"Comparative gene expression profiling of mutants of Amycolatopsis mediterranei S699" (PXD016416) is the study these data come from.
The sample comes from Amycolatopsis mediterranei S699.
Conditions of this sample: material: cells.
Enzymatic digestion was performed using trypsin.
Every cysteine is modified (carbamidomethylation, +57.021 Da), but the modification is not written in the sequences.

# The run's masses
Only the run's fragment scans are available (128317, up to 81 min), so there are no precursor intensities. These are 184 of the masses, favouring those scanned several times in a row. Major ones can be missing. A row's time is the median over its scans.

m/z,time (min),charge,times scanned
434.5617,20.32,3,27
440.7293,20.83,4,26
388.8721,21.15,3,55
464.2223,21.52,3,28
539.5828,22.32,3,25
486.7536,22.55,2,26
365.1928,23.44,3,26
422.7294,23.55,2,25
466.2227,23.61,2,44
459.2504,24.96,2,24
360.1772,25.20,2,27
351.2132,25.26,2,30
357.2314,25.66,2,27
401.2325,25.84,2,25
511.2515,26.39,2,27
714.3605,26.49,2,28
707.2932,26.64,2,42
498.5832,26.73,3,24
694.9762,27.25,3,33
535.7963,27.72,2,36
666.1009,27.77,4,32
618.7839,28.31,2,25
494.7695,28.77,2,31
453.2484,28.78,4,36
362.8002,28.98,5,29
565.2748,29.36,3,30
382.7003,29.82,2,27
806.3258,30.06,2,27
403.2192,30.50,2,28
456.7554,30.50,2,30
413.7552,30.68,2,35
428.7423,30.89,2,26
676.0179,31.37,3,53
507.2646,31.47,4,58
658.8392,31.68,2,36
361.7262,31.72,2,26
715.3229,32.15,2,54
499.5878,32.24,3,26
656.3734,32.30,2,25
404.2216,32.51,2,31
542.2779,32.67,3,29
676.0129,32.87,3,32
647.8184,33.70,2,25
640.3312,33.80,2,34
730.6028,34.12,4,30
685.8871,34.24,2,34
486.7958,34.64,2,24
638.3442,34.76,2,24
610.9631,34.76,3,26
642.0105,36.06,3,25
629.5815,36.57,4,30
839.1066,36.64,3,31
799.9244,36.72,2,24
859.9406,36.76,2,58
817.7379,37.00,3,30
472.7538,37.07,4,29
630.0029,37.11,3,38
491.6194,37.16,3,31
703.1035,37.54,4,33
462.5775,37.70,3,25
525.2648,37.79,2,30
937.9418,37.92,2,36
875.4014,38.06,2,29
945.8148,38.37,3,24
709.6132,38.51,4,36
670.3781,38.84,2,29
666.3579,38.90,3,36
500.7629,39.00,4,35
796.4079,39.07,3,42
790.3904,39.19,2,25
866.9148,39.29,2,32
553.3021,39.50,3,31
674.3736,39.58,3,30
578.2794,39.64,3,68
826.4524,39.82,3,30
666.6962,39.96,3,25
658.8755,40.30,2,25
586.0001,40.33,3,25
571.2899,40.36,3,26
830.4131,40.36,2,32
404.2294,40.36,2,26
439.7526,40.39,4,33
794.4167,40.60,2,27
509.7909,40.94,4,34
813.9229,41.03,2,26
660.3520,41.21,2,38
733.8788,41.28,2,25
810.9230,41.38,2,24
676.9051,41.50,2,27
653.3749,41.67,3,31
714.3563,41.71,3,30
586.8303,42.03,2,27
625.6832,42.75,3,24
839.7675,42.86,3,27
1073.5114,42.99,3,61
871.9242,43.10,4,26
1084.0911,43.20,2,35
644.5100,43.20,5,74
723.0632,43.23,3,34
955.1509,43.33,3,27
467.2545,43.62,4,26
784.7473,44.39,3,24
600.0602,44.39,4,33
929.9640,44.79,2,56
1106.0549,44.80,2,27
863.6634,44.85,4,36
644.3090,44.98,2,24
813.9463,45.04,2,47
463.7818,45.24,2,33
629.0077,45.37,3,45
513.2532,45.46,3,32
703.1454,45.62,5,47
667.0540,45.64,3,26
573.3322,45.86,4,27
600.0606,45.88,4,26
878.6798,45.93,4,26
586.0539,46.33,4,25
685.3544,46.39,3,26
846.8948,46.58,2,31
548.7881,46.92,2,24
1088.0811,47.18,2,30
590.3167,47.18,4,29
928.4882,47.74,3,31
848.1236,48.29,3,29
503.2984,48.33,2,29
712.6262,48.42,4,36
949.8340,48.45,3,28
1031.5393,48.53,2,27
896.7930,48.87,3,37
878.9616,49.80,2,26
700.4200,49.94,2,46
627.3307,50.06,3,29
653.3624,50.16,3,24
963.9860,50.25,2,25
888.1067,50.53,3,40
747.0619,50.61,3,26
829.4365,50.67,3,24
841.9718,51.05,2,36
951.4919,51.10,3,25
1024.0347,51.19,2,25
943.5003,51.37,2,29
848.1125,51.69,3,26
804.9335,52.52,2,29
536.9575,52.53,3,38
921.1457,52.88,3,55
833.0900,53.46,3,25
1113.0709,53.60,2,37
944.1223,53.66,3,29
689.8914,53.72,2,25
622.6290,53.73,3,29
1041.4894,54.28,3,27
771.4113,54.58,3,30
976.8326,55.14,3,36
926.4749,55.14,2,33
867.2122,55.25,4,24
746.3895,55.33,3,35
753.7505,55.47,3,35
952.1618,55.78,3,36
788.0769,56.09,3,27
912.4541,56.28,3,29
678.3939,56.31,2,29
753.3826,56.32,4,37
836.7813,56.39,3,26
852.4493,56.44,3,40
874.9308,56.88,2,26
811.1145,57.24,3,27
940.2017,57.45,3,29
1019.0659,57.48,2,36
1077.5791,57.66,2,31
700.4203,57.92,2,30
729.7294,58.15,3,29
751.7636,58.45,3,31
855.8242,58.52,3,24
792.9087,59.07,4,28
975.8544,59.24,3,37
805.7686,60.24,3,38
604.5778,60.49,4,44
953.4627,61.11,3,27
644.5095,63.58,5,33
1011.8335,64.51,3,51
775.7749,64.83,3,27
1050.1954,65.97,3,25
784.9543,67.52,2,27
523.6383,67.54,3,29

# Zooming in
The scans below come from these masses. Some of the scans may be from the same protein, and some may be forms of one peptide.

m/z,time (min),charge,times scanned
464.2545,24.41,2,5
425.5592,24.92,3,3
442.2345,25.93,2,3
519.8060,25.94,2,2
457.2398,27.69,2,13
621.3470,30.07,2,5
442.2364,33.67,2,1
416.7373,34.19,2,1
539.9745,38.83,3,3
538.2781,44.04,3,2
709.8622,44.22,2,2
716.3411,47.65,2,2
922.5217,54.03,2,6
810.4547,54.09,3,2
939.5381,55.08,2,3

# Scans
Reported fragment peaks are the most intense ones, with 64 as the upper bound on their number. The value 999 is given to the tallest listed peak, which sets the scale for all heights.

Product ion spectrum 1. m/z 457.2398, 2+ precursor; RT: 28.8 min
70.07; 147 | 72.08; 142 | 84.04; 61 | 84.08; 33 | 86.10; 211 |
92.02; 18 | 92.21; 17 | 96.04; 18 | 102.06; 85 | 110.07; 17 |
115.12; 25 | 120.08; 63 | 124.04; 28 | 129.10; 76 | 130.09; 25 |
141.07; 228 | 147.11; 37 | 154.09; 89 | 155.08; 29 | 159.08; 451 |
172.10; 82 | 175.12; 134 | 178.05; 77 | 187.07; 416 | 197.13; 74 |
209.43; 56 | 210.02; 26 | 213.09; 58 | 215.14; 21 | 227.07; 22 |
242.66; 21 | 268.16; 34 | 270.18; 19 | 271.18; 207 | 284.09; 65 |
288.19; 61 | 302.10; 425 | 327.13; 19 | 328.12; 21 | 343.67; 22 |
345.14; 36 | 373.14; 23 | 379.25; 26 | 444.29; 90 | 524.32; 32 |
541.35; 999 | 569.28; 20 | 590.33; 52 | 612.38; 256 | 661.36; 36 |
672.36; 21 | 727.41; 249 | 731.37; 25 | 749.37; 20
Rank 1: GEDAPGLVR
Conf.: 99%
From: 6-deoxyerythronolide-B synthase (RAM_03175, A0A9R0NRA2)
Ion assignments: immonium P (70.07), immonium V (72.08), immonium E-H2O (84.04), immonium L/I (86.10), immonium E (102.06), internal-PG (155.08), a2 (159.08), y1 (175.12), b2 (187.07), internal-PGL (268.16), internal-GLV (270.18), y5++ (271.18), b3-H2O (284.09), b3 (302.10), a4 (345.14), b4 (373.14), y4 (444.29), y5-NH3 (524.32), y5 (541.35), y6 (612.38), y7 (727.41)

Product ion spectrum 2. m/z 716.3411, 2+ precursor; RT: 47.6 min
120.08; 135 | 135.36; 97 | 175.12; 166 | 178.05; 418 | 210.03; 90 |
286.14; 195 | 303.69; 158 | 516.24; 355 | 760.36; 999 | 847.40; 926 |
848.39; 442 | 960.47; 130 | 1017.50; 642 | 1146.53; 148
Rank 1: DGLEGLSPFPEDR
Conf.: 99%
From: 6-deoxyerythronolide-B synthase (RAM_03175, A0A9R0NRA2)
Ion assignments: immonium F (120.08), y1 (175.12), b3 (286.14), y4 (516.24), y6 (760.36), y7 (847.40), y8 (960.47), y9 (1017.50), y10 (1146.53)

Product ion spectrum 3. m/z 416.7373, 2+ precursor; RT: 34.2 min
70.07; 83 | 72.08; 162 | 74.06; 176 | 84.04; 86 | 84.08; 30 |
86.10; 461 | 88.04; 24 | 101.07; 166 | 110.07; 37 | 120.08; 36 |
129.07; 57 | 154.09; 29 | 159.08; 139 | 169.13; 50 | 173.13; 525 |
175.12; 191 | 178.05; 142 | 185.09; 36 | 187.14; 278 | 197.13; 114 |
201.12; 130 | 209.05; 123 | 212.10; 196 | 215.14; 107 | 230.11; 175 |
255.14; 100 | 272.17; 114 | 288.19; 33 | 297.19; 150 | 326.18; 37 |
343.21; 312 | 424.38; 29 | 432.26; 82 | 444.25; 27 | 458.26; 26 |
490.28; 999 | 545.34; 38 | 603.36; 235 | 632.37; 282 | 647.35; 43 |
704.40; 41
Rank 1: GATLFAPR
Conf.: 99%
From: 6-deoxyerythronolide-B synthase (RAM_03175, A0A9R0NRA2)
Ion assignments: immonium P (70.07), immonium T (74.06), immonium L/I (86.10), a2 (101.07), immonium F (120.08), b2 (129.07), y1 (175.12), internal-TL-CO (187.14), internal-TL-H2O (197.13), b3-H2O (212.10), internal-TL (215.14), b3 (230.11), y2-NH3 (255.14), y2 (272.17), y3-NH3 (326.18), y3 (343.21), y4 (490.28), y5 (603.36), y6 (704.40)

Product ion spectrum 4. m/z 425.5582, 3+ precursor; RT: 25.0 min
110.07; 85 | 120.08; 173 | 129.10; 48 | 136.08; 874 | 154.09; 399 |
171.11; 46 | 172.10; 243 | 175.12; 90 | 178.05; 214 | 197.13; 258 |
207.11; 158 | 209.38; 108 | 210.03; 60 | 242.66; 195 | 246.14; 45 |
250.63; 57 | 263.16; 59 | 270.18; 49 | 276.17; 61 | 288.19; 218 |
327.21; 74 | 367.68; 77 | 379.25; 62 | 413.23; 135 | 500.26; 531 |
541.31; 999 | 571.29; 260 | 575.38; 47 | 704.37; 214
Rank 1: RVAVDYASHTR
Conf.: 99%
From: 6-deoxyerythronolide-B synthase (RAM_03175, A0A9R0NRA2)
Ion assignments: immonium H (110.07), b2-NH3++ (120.08), immonium Y (136.08), internal-VA (171.11), y1 (175.12), y3++ (207.11), y4++ (250.63), internal-VAV (270.18), y2 (276.17), b3 (327.21), y6++ (367.68), y3 (413.23), y4 (500.26), b5 (541.31), y5 (571.29), b6 (704.37)

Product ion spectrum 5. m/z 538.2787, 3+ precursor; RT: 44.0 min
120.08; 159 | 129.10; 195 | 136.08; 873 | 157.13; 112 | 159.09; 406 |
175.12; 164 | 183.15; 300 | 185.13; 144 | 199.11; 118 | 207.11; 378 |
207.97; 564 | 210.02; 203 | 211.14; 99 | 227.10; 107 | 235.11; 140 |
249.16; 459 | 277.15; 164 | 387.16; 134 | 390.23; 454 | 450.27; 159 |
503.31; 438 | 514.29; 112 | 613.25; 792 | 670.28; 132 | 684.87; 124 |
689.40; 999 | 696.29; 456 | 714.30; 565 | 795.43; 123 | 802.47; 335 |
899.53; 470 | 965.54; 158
Rank 1: DRDPETPLWLGSVK
Conf.: 90%
From: 6-deoxyerythronolide-B synthase (RAM_03175, A0A9R0NRA2)
Ion assignments: y1-H2O (129.10), immonium W (159.09), internal-PL-CO (183.15), internal-TP (199.11), internal-PL (211.14), internal-PE (227.10), b3 (387.16), y4 (390.23), y8++ (450.27), y5 (503.31), b5 (613.25), y6 (689.40), b6-H2O (696.29), b6 (714.30), y7 (802.47), y8 (899.53)

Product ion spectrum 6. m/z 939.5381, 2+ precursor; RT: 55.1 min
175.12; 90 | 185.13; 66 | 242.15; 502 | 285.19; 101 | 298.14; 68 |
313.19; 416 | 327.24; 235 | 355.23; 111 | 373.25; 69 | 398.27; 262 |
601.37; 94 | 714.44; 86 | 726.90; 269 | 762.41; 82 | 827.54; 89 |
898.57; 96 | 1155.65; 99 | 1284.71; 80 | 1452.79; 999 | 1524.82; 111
Rank 1: LAGLAPAEQEALLLDVVR
Conf.: 99%
From: 6-deoxyerythronolide-B synthase (RAM_03175, A0A9R0NRA2)
Ion assignments: y1 (175.12), b2 (185.13), b3 (242.15), internal-PAE (298.14), internal-AGLA (313.19), a4 (327.24), b4 (355.23), y3 (373.25), y5 (601.37), y6 (714.44), y13++ (726.90), y14++ (762.41), y7 (827.54), y8 (898.57), y10 (1155.65), y11 (1284.71), y13 (1452.79)

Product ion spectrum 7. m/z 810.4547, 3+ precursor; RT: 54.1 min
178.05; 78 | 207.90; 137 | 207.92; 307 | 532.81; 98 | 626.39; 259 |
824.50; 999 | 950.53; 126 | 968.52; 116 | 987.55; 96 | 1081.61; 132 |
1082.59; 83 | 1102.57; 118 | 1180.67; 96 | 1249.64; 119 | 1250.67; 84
Rank 1: EASGLKLPATLVFDYPTPVALAR
Conf.: 90%
From: 6-deoxyerythronolide-B synthase (RAM_03175, A0A9R0NRA2)
Ion assignments: b11-NH3++ (532.81), y6 (626.39), y8 (824.50), b10-H2O (950.53), b10 (968.52), y9 (987.55), b11 (1081.61), y10 (1102.57), b12 (1180.67), y11 (1249.64)

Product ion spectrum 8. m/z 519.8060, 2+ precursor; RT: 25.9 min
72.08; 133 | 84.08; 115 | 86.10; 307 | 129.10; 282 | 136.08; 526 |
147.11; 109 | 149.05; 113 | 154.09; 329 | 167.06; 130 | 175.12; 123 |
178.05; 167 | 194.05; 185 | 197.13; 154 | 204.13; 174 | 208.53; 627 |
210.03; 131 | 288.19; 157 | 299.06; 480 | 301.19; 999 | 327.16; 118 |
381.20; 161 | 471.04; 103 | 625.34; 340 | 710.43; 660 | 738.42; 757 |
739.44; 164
Rank 1: GRVPASGLPGK
Conf.: 90%
From: 6-deoxyerythronolide-B synthase (RAM_03175, A0A9R0NRA2)
Ion assignments: immonium V (72.08), immonium K-NH3 (84.08), immonium L/I (86.10), y1-H2O (129.10), y1 (147.11), y2 (204.13), y3 (301.19), b7 (625.34), a8 (710.43), b8 (738.42)

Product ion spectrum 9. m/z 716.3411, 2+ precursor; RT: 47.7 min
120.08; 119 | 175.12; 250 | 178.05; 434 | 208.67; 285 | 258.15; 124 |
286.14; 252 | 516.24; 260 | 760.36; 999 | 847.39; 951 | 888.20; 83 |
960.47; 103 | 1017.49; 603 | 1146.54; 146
Same precursor as scan 2 and at about the same time. Recurring here: scan 2's b3, y1, y4, y6, y7, y8, y9 and y10.
Rank 1: DGLEGLSPFPEDR
Conf.: 99%
From: 6-deoxyerythronolide-B synthase (RAM_03175, A0A9R0NRA2)
Ion assignments: immonium F (120.08), y1 (175.12), a3 (258.15), b3 (286.14), y4 (516.24), y6 (760.36), y7 (847.39), y8 (960.47), y9 (1017.49), y10 (1146.54)

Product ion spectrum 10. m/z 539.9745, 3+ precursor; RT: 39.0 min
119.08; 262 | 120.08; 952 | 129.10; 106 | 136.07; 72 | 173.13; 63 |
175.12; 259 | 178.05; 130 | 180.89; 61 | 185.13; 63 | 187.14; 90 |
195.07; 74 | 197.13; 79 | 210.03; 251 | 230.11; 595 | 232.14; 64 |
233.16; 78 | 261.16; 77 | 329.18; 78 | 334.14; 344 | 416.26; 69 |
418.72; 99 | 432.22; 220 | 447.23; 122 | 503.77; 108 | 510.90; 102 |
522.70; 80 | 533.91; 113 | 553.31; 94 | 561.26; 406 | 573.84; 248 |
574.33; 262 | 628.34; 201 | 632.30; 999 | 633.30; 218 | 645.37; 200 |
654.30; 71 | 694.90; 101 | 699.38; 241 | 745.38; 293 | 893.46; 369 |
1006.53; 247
Rank 1: TQVALVLGHAGPEAVR
Conf.: 99%
From: 6-deoxyerythronolide-B synthase (RAM_03175, A0A9R0NRA2)
Ion assignments: y1 (175.12), b2 (230.11), b3 (329.18), y8++ (418.72), y9++ (447.23), y10++ (503.77), y11++ (553.31), y6 (628.34), y13++ (645.37), y14++ (694.90), y7 (699.38), y9 (893.46), y10 (1006.53)
Probably mixed in: ADFLAEAEGR, 2+, precursor 539.76. Ions: y2 (232.14), b3 (334.14), y4 (432.22), y5 (561.26), y6 (632.30), y7 (745.38)

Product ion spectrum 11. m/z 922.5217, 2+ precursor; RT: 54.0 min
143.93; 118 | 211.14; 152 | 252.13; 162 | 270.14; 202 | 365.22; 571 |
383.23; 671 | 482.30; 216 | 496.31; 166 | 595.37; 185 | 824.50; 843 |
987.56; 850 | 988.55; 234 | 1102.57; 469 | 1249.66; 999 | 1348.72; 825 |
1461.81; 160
Relative to scan 7, this peptide measures about 585.31 Da lighter. Recurring here: scan 7's y8, y9 and y11.
Rank 1: LPATLVFDYPTPVALAR
Conf.: 90%
From: 6-deoxyerythronolide-B synthase (RAM_03175, A0A9R0NRA2)
Ion assignments: b2 (211.14), internal-PAT-H2O (252.13), internal-PAT (270.14), b4-H2O (365.22), b4 (383.23), internal-PATLV (482.30), b5 (496.31), b6 (595.37), y8 (824.50), y9 (987.56), y11 (1249.66), y12 (1348.72), y13 (1461.81)

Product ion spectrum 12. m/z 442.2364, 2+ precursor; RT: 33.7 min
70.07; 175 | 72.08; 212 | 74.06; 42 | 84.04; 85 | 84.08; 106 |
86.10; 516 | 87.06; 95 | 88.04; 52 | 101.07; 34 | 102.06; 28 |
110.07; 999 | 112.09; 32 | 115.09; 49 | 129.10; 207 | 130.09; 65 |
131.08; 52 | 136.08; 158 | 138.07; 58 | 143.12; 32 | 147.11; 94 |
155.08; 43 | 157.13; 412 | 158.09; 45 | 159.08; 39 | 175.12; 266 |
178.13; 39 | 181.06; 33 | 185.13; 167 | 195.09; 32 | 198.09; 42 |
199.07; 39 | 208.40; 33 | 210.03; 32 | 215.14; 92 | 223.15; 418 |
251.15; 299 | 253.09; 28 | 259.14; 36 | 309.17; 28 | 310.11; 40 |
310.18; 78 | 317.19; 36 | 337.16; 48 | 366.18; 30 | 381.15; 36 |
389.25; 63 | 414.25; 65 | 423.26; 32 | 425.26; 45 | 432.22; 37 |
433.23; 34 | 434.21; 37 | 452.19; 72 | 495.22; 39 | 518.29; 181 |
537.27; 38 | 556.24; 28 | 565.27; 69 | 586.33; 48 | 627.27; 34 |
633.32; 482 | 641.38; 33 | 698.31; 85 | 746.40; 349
Rank 1: HLDELTR
Conf.: 99%
From: 6-deoxyerythronolide-B synthase (RAM_03175, A0A9R0NRA2)
Ion assignments: immonium T (74.06), immonium E-H2O (84.04), immonium L/I (86.10), immonium D (88.04), immonium E (102.06), immonium H (110.07), immonium R-NH3 (112.09), y1-NH3 (158.09), y1 (175.12), internal-LT (215.14), a2 (223.15), b2 (251.15), y2-NH3 (259.14), b3 (366.18), y3 (389.25), prec-H2O++ (433.23), y4 (518.29), y5 (633.32), y6 (746.40)

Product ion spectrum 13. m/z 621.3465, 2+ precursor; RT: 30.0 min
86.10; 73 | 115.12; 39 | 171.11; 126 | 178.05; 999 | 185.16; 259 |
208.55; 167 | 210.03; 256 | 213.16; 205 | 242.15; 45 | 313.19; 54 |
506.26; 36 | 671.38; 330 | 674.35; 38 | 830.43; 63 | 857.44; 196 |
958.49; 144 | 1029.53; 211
Rank 1: VLATGEPQTAVR
Conf.: 90%
From: 6-deoxyerythronolide-B synthase (RAM_03175, A0A9R0NRA2)
Ion assignments: immonium L/I (86.10), internal-AV (171.11), a2 (185.16), b2 (213.16), y10-H2O++ (506.26), y6 (671.38), y8 (857.44), y9 (958.49), y10 (1029.53)

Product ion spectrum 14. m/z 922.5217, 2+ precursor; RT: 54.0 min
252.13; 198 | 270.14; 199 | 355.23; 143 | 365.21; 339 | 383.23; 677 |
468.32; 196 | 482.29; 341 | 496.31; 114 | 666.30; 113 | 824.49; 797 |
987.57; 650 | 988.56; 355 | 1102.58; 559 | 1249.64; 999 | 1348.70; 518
Same precursor as scan 11 and at about the same time. Shared peaks include scan 11's b4, b5, y8, y9, y11 and y12.
Rank 1: LPATLVFDYPTPVALAR
Conf.: 90%
From: 6-deoxyerythronolide-B synthase (RAM_03175, A0A9R0NRA2)
Ion assignments: internal-PAT-H2O (252.13), internal-PAT (270.14), a4 (355.23), b4-H2O (365.21), b4 (383.23), internal-PATLV (482.29), b5 (496.31), y8 (824.49), y9 (987.57), y10 (1102.58), y11 (1249.64), y12 (1348.70)

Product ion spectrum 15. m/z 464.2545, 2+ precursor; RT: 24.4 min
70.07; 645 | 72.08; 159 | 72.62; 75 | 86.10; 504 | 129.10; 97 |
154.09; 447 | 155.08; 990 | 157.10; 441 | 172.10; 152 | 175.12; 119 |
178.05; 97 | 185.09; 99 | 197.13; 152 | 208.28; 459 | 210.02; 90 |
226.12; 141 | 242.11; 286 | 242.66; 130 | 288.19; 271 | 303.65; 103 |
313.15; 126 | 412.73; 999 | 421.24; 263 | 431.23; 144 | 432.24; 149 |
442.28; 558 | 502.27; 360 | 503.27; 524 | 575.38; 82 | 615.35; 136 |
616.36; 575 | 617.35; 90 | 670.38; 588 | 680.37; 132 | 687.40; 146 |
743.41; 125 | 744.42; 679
Rank 1: SPGALAGQAR
Conf.: 99%
From: 6-deoxyerythronolide-B synthase (RAM_03175, A0A9R0NRA2)
Ion assignments: immonium P (70.07), immonium L/I (86.10), a2 (157.10), y1 (175.12), b2 (185.09), internal-PGA (226.12), b3 (242.11), b4 (313.15), y4 (431.23), y5 (502.27), y6 (615.35), y8 (743.41)

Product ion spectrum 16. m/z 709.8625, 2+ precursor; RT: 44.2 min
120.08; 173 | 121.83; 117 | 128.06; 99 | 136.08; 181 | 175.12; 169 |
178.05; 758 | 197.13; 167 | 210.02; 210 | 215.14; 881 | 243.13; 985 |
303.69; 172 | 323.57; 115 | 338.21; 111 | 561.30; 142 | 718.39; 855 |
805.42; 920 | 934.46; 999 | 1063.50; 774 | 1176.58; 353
Rank 1: ELLEESPVFAER
Conf.: 99%
From: 6-deoxyerythronolide-B synthase (RAM_03175, A0A9R0NRA2)
Ion assignments: immonium F (120.08), y1 (175.12), internal-PV (197.13), a2 (215.14), b2 (243.13), b3-H2O (338.21), y6 (718.39), y7 (805.42), y8 (934.46), y9 (1063.50), y10 (1176.58)

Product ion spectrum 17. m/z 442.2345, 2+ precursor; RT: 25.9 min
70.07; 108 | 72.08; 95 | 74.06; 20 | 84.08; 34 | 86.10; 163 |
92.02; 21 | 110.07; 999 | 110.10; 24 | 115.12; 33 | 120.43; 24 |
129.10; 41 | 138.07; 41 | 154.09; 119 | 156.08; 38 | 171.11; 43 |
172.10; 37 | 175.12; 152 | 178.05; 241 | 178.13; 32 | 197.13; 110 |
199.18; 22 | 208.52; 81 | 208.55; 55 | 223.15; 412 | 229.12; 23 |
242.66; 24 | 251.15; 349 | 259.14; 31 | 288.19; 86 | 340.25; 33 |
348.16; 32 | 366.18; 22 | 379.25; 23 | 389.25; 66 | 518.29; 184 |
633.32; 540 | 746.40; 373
The same precursor as scan 12, but 8 min earlier. The peaks in common include that scan's b2, b3, y1, y3, y4, y5 and y6.
Rank 1: HLDELTR
Conf.: 99%
From: 6-deoxyerythronolide-B synthase (RAM_03175, A0A9R0NRA2)
Ion assignments: immonium T (74.06), immonium L/I (86.10), immonium H (110.07), y1 (175.12), a2 (223.15), internal-LD (229.12), b2 (251.15), y2-NH3 (259.14), b3-H2O (348.16), b3 (366.18), y3 (389.25), y4 (518.29), y5 (633.32), y6 (746.40)

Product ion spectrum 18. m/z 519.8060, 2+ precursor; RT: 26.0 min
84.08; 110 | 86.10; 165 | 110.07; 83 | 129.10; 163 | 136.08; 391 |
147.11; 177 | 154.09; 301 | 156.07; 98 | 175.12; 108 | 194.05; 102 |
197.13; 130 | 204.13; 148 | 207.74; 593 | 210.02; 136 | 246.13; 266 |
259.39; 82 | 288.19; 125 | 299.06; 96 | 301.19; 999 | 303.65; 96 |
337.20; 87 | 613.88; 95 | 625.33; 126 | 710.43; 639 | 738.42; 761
Same precursor as scan 8 and at about the same time. Shared peaks include scan 8's b7, b8, y1, y2 and y3.
Rank 1: GRVPASGLPGK
Conf.: 90%
From: 6-deoxyerythronolide-B synthase (RAM_03175, A0A9R0NRA2)
Ion assignments: immonium K-NH3 (84.08), immonium L/I (86.10), y1-H2O (129.10), y1 (147.11), y2 (204.13), y3 (301.19), b7 (625.33), a8 (710.43), b8 (738.42)

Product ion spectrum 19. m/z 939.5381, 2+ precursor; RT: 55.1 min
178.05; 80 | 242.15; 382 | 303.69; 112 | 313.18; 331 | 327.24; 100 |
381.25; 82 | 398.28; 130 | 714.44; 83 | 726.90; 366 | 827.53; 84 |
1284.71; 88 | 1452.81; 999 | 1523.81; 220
The same precursor as scan 6 and at about the same time. Shared peaks include scan 6's b3, y6, y7, y11, y13 and y13++.
Rank 1: LAGLAPAEQEALLLDVVR
Conf.: 90%
From: 6-deoxyerythronolide-B synthase (RAM_03175, A0A9R0NRA2)
Ion assignments: b3 (242.15), internal-AGLA (313.18), y6 (714.44), y13++ (726.90), y7 (827.53), y11 (1284.71), y13 (1452.81), y14 (1523.81)

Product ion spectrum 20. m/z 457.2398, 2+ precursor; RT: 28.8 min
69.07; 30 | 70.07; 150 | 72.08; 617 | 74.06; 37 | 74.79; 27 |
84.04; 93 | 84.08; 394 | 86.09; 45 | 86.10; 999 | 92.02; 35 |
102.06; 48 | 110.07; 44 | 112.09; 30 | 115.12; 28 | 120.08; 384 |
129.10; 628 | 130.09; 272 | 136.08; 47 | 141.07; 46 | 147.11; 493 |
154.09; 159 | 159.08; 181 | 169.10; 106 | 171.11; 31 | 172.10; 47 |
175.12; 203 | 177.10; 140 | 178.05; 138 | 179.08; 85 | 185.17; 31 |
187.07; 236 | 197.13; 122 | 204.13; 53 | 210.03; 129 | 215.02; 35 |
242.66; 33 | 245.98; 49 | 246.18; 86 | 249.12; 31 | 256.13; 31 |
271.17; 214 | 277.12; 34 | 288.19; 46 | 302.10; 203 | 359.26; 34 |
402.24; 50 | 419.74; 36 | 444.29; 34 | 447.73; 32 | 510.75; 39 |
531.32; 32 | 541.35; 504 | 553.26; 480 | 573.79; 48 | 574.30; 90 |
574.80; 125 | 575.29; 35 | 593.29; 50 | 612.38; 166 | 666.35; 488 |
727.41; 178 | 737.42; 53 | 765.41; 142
The same precursor as scan 1 and at about the same time. Shared peaks include scan 1's b2, b3, y1, y4, y5, y5++, y6 and y7.
Rank 1: GEDAPGLVR
Conf.: 98%
From: 6-deoxyerythronolide-B synthase (RAM_03175, A0A9R0NRA2)
Ion assignments: immonium P (70.07), immonium V (72.08), immonium E-H2O (84.04), immonium L/I (86.10), immonium E (102.06), immonium R-NH3 (112.09), a2 (159.08), y1 (175.12), b2 (187.07), y5++ (271.17), b3 (302.10), y4 (444.29), y5 (541.35), y6 (612.38), y7 (727.41)

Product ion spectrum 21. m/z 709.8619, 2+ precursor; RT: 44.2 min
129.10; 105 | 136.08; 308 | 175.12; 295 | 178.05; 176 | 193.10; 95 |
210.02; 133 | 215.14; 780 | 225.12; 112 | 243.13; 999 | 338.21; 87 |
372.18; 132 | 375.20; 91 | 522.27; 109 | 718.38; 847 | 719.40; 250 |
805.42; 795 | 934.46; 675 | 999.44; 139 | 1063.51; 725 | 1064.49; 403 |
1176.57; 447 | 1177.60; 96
Same precursor as scan 16 and at about the same time. Shared peaks include scan 16's b2, y1, y6, y7, y8, y9 and y10.
Rank 1: ELLEESPVFAER
Conf.: 99%
From: 6-deoxyerythronolide-B synthase (RAM_03175, A0A9R0NRA2)
Ion assignments: y1 (175.12), a2 (215.14), b2-H2O (225.12), b2 (243.13), b3-H2O (338.21), internal-LEE (372.18), y3 (375.20), y4 (522.27), y6 (718.38), y7 (805.42), y8 (934.46), y9 (1063.51), y10 (1176.57)

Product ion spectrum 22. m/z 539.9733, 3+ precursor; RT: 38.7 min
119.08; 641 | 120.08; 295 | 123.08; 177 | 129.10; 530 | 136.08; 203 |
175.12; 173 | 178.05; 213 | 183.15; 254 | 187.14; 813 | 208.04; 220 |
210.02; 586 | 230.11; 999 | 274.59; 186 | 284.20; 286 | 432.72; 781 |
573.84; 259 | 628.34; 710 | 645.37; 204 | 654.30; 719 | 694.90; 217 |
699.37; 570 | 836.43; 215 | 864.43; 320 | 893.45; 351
The same precursor as scan 10 and at about the same time. Recurring here: that scan's b2, y1, y6, y7, y9, y13++ and y14++.
Rank 1: TQVALVLGHAGPEAVR
Conf.: 90%
From: 6-deoxyerythronolide-B synthase (RAM_03175, A0A9R0NRA2)
Ion assignments: y1 (175.12), b2 (230.11), internal-VAL (284.20), y6 (628.34), y13++ (645.37), y14++ (694.90), y7 (699.37), y8 (836.43), y9 (893.45)

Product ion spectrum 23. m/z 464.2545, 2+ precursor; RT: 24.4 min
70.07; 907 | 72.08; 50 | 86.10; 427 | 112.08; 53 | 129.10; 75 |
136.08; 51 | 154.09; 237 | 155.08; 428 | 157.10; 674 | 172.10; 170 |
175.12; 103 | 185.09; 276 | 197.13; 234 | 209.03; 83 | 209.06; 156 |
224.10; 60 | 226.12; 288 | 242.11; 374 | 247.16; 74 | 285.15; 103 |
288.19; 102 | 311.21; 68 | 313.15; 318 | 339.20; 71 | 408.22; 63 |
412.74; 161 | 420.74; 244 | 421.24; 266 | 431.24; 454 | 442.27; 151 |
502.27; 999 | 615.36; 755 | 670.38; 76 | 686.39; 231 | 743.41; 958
The same precursor as scan 15 and at about the same time. Shared peaks include scan 15's b2, b3, b4, y1, y4, y5, y6 and y8.
Rank 1: SPGALAGQAR
Conf.: 99%
From: 6-deoxyerythronolide-B synthase (RAM_03175, A0A9R0NRA2)
Ion assignments: immonium P (70.07), immonium L/I (86.10), internal-PG (155.08), a2 (157.10), y1 (175.12), b2 (185.09), b3-H2O (224.10), internal-PGA (226.12), b3 (242.11), a4 (285.15), b4 (313.15), internal-PGAL (339.20), b5-H2O (408.22), y9++ (420.74), y4 (431.24), y5 (502.27), y6 (615.36), y7 (686.39), y8 (743.41)

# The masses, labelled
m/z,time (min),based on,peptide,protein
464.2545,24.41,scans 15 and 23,SPGALAGQAR,6-deoxyerythronolide-B synthase (A0A9R0NRA2)
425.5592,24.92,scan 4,RVAVDYASHTR,6-deoxyerythronolide-B synthase (A0A9R0NRA2)
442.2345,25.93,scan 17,HLDELTR,6-deoxyerythronolide-B synthase (A0A9R0NRA2)
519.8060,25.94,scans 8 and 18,GRVPASGLPGK,6-deoxyerythronolide-B synthase (A0A9R0NRA2)
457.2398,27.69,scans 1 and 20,GEDAPGLVR,6-deoxyerythronolide-B synthase (A0A9R0NRA2)
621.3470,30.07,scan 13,VLATGEPQTAVR,6-deoxyerythronolide-B synthase (A0A9R0NRA2)
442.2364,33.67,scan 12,HLDELTR,6-deoxyerythronolide-B synthase (A0A9R0NRA2)
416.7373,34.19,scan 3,GATLFAPR,6-deoxyerythronolide-B synthase (A0A9R0NRA2)
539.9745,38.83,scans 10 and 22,TQVALVLGHAGPEAVR,6-deoxyerythronolide-B synthase (A0A9R0NRA2)
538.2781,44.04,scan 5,DRDPETPLWLGSVK,6-deoxyerythronolide-B synthase (A0A9R0NRA2)
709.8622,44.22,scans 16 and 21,ELLEESPVFAER,6-deoxyerythronolide-B synthase (A0A9R0NRA2)
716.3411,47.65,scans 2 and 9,DGLEGLSPFPEDR,6-deoxyerythronolide-B synthase (A0A9R0NRA2)
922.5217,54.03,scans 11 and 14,LPATLVFDYPTPVALAR,6-deoxyerythronolide-B synthase (A0A9R0NRA2)
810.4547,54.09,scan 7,EASGLKLPATLVFDYPTPVALAR,6-deoxyerythronolide-B synthase (A0A9R0NRA2)
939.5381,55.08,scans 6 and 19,LAGLAPAEQEALLLDVVR,6-deoxyerythronolide-B synthase (A0A9R0NRA2)

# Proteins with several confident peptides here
- Scans 1, 2, 3, 4, 5, 6, 7, 8, 9, 10, 11, 12, 13, 14, 15, 16, 17, 18, 19, 20, 21, 22 and 23: 14 peptides of 6-deoxyerythronolide-B synthase (RAM_03175, A0A9R0NRA2). These scans cover residues 1304-1323, 1450-1456, 1598-1631, 1655-1677, 1729-1741, 2029-2042, 2150-2159, 2207-2226, 2244-2255 and 2409-2419 of its 3413 residues.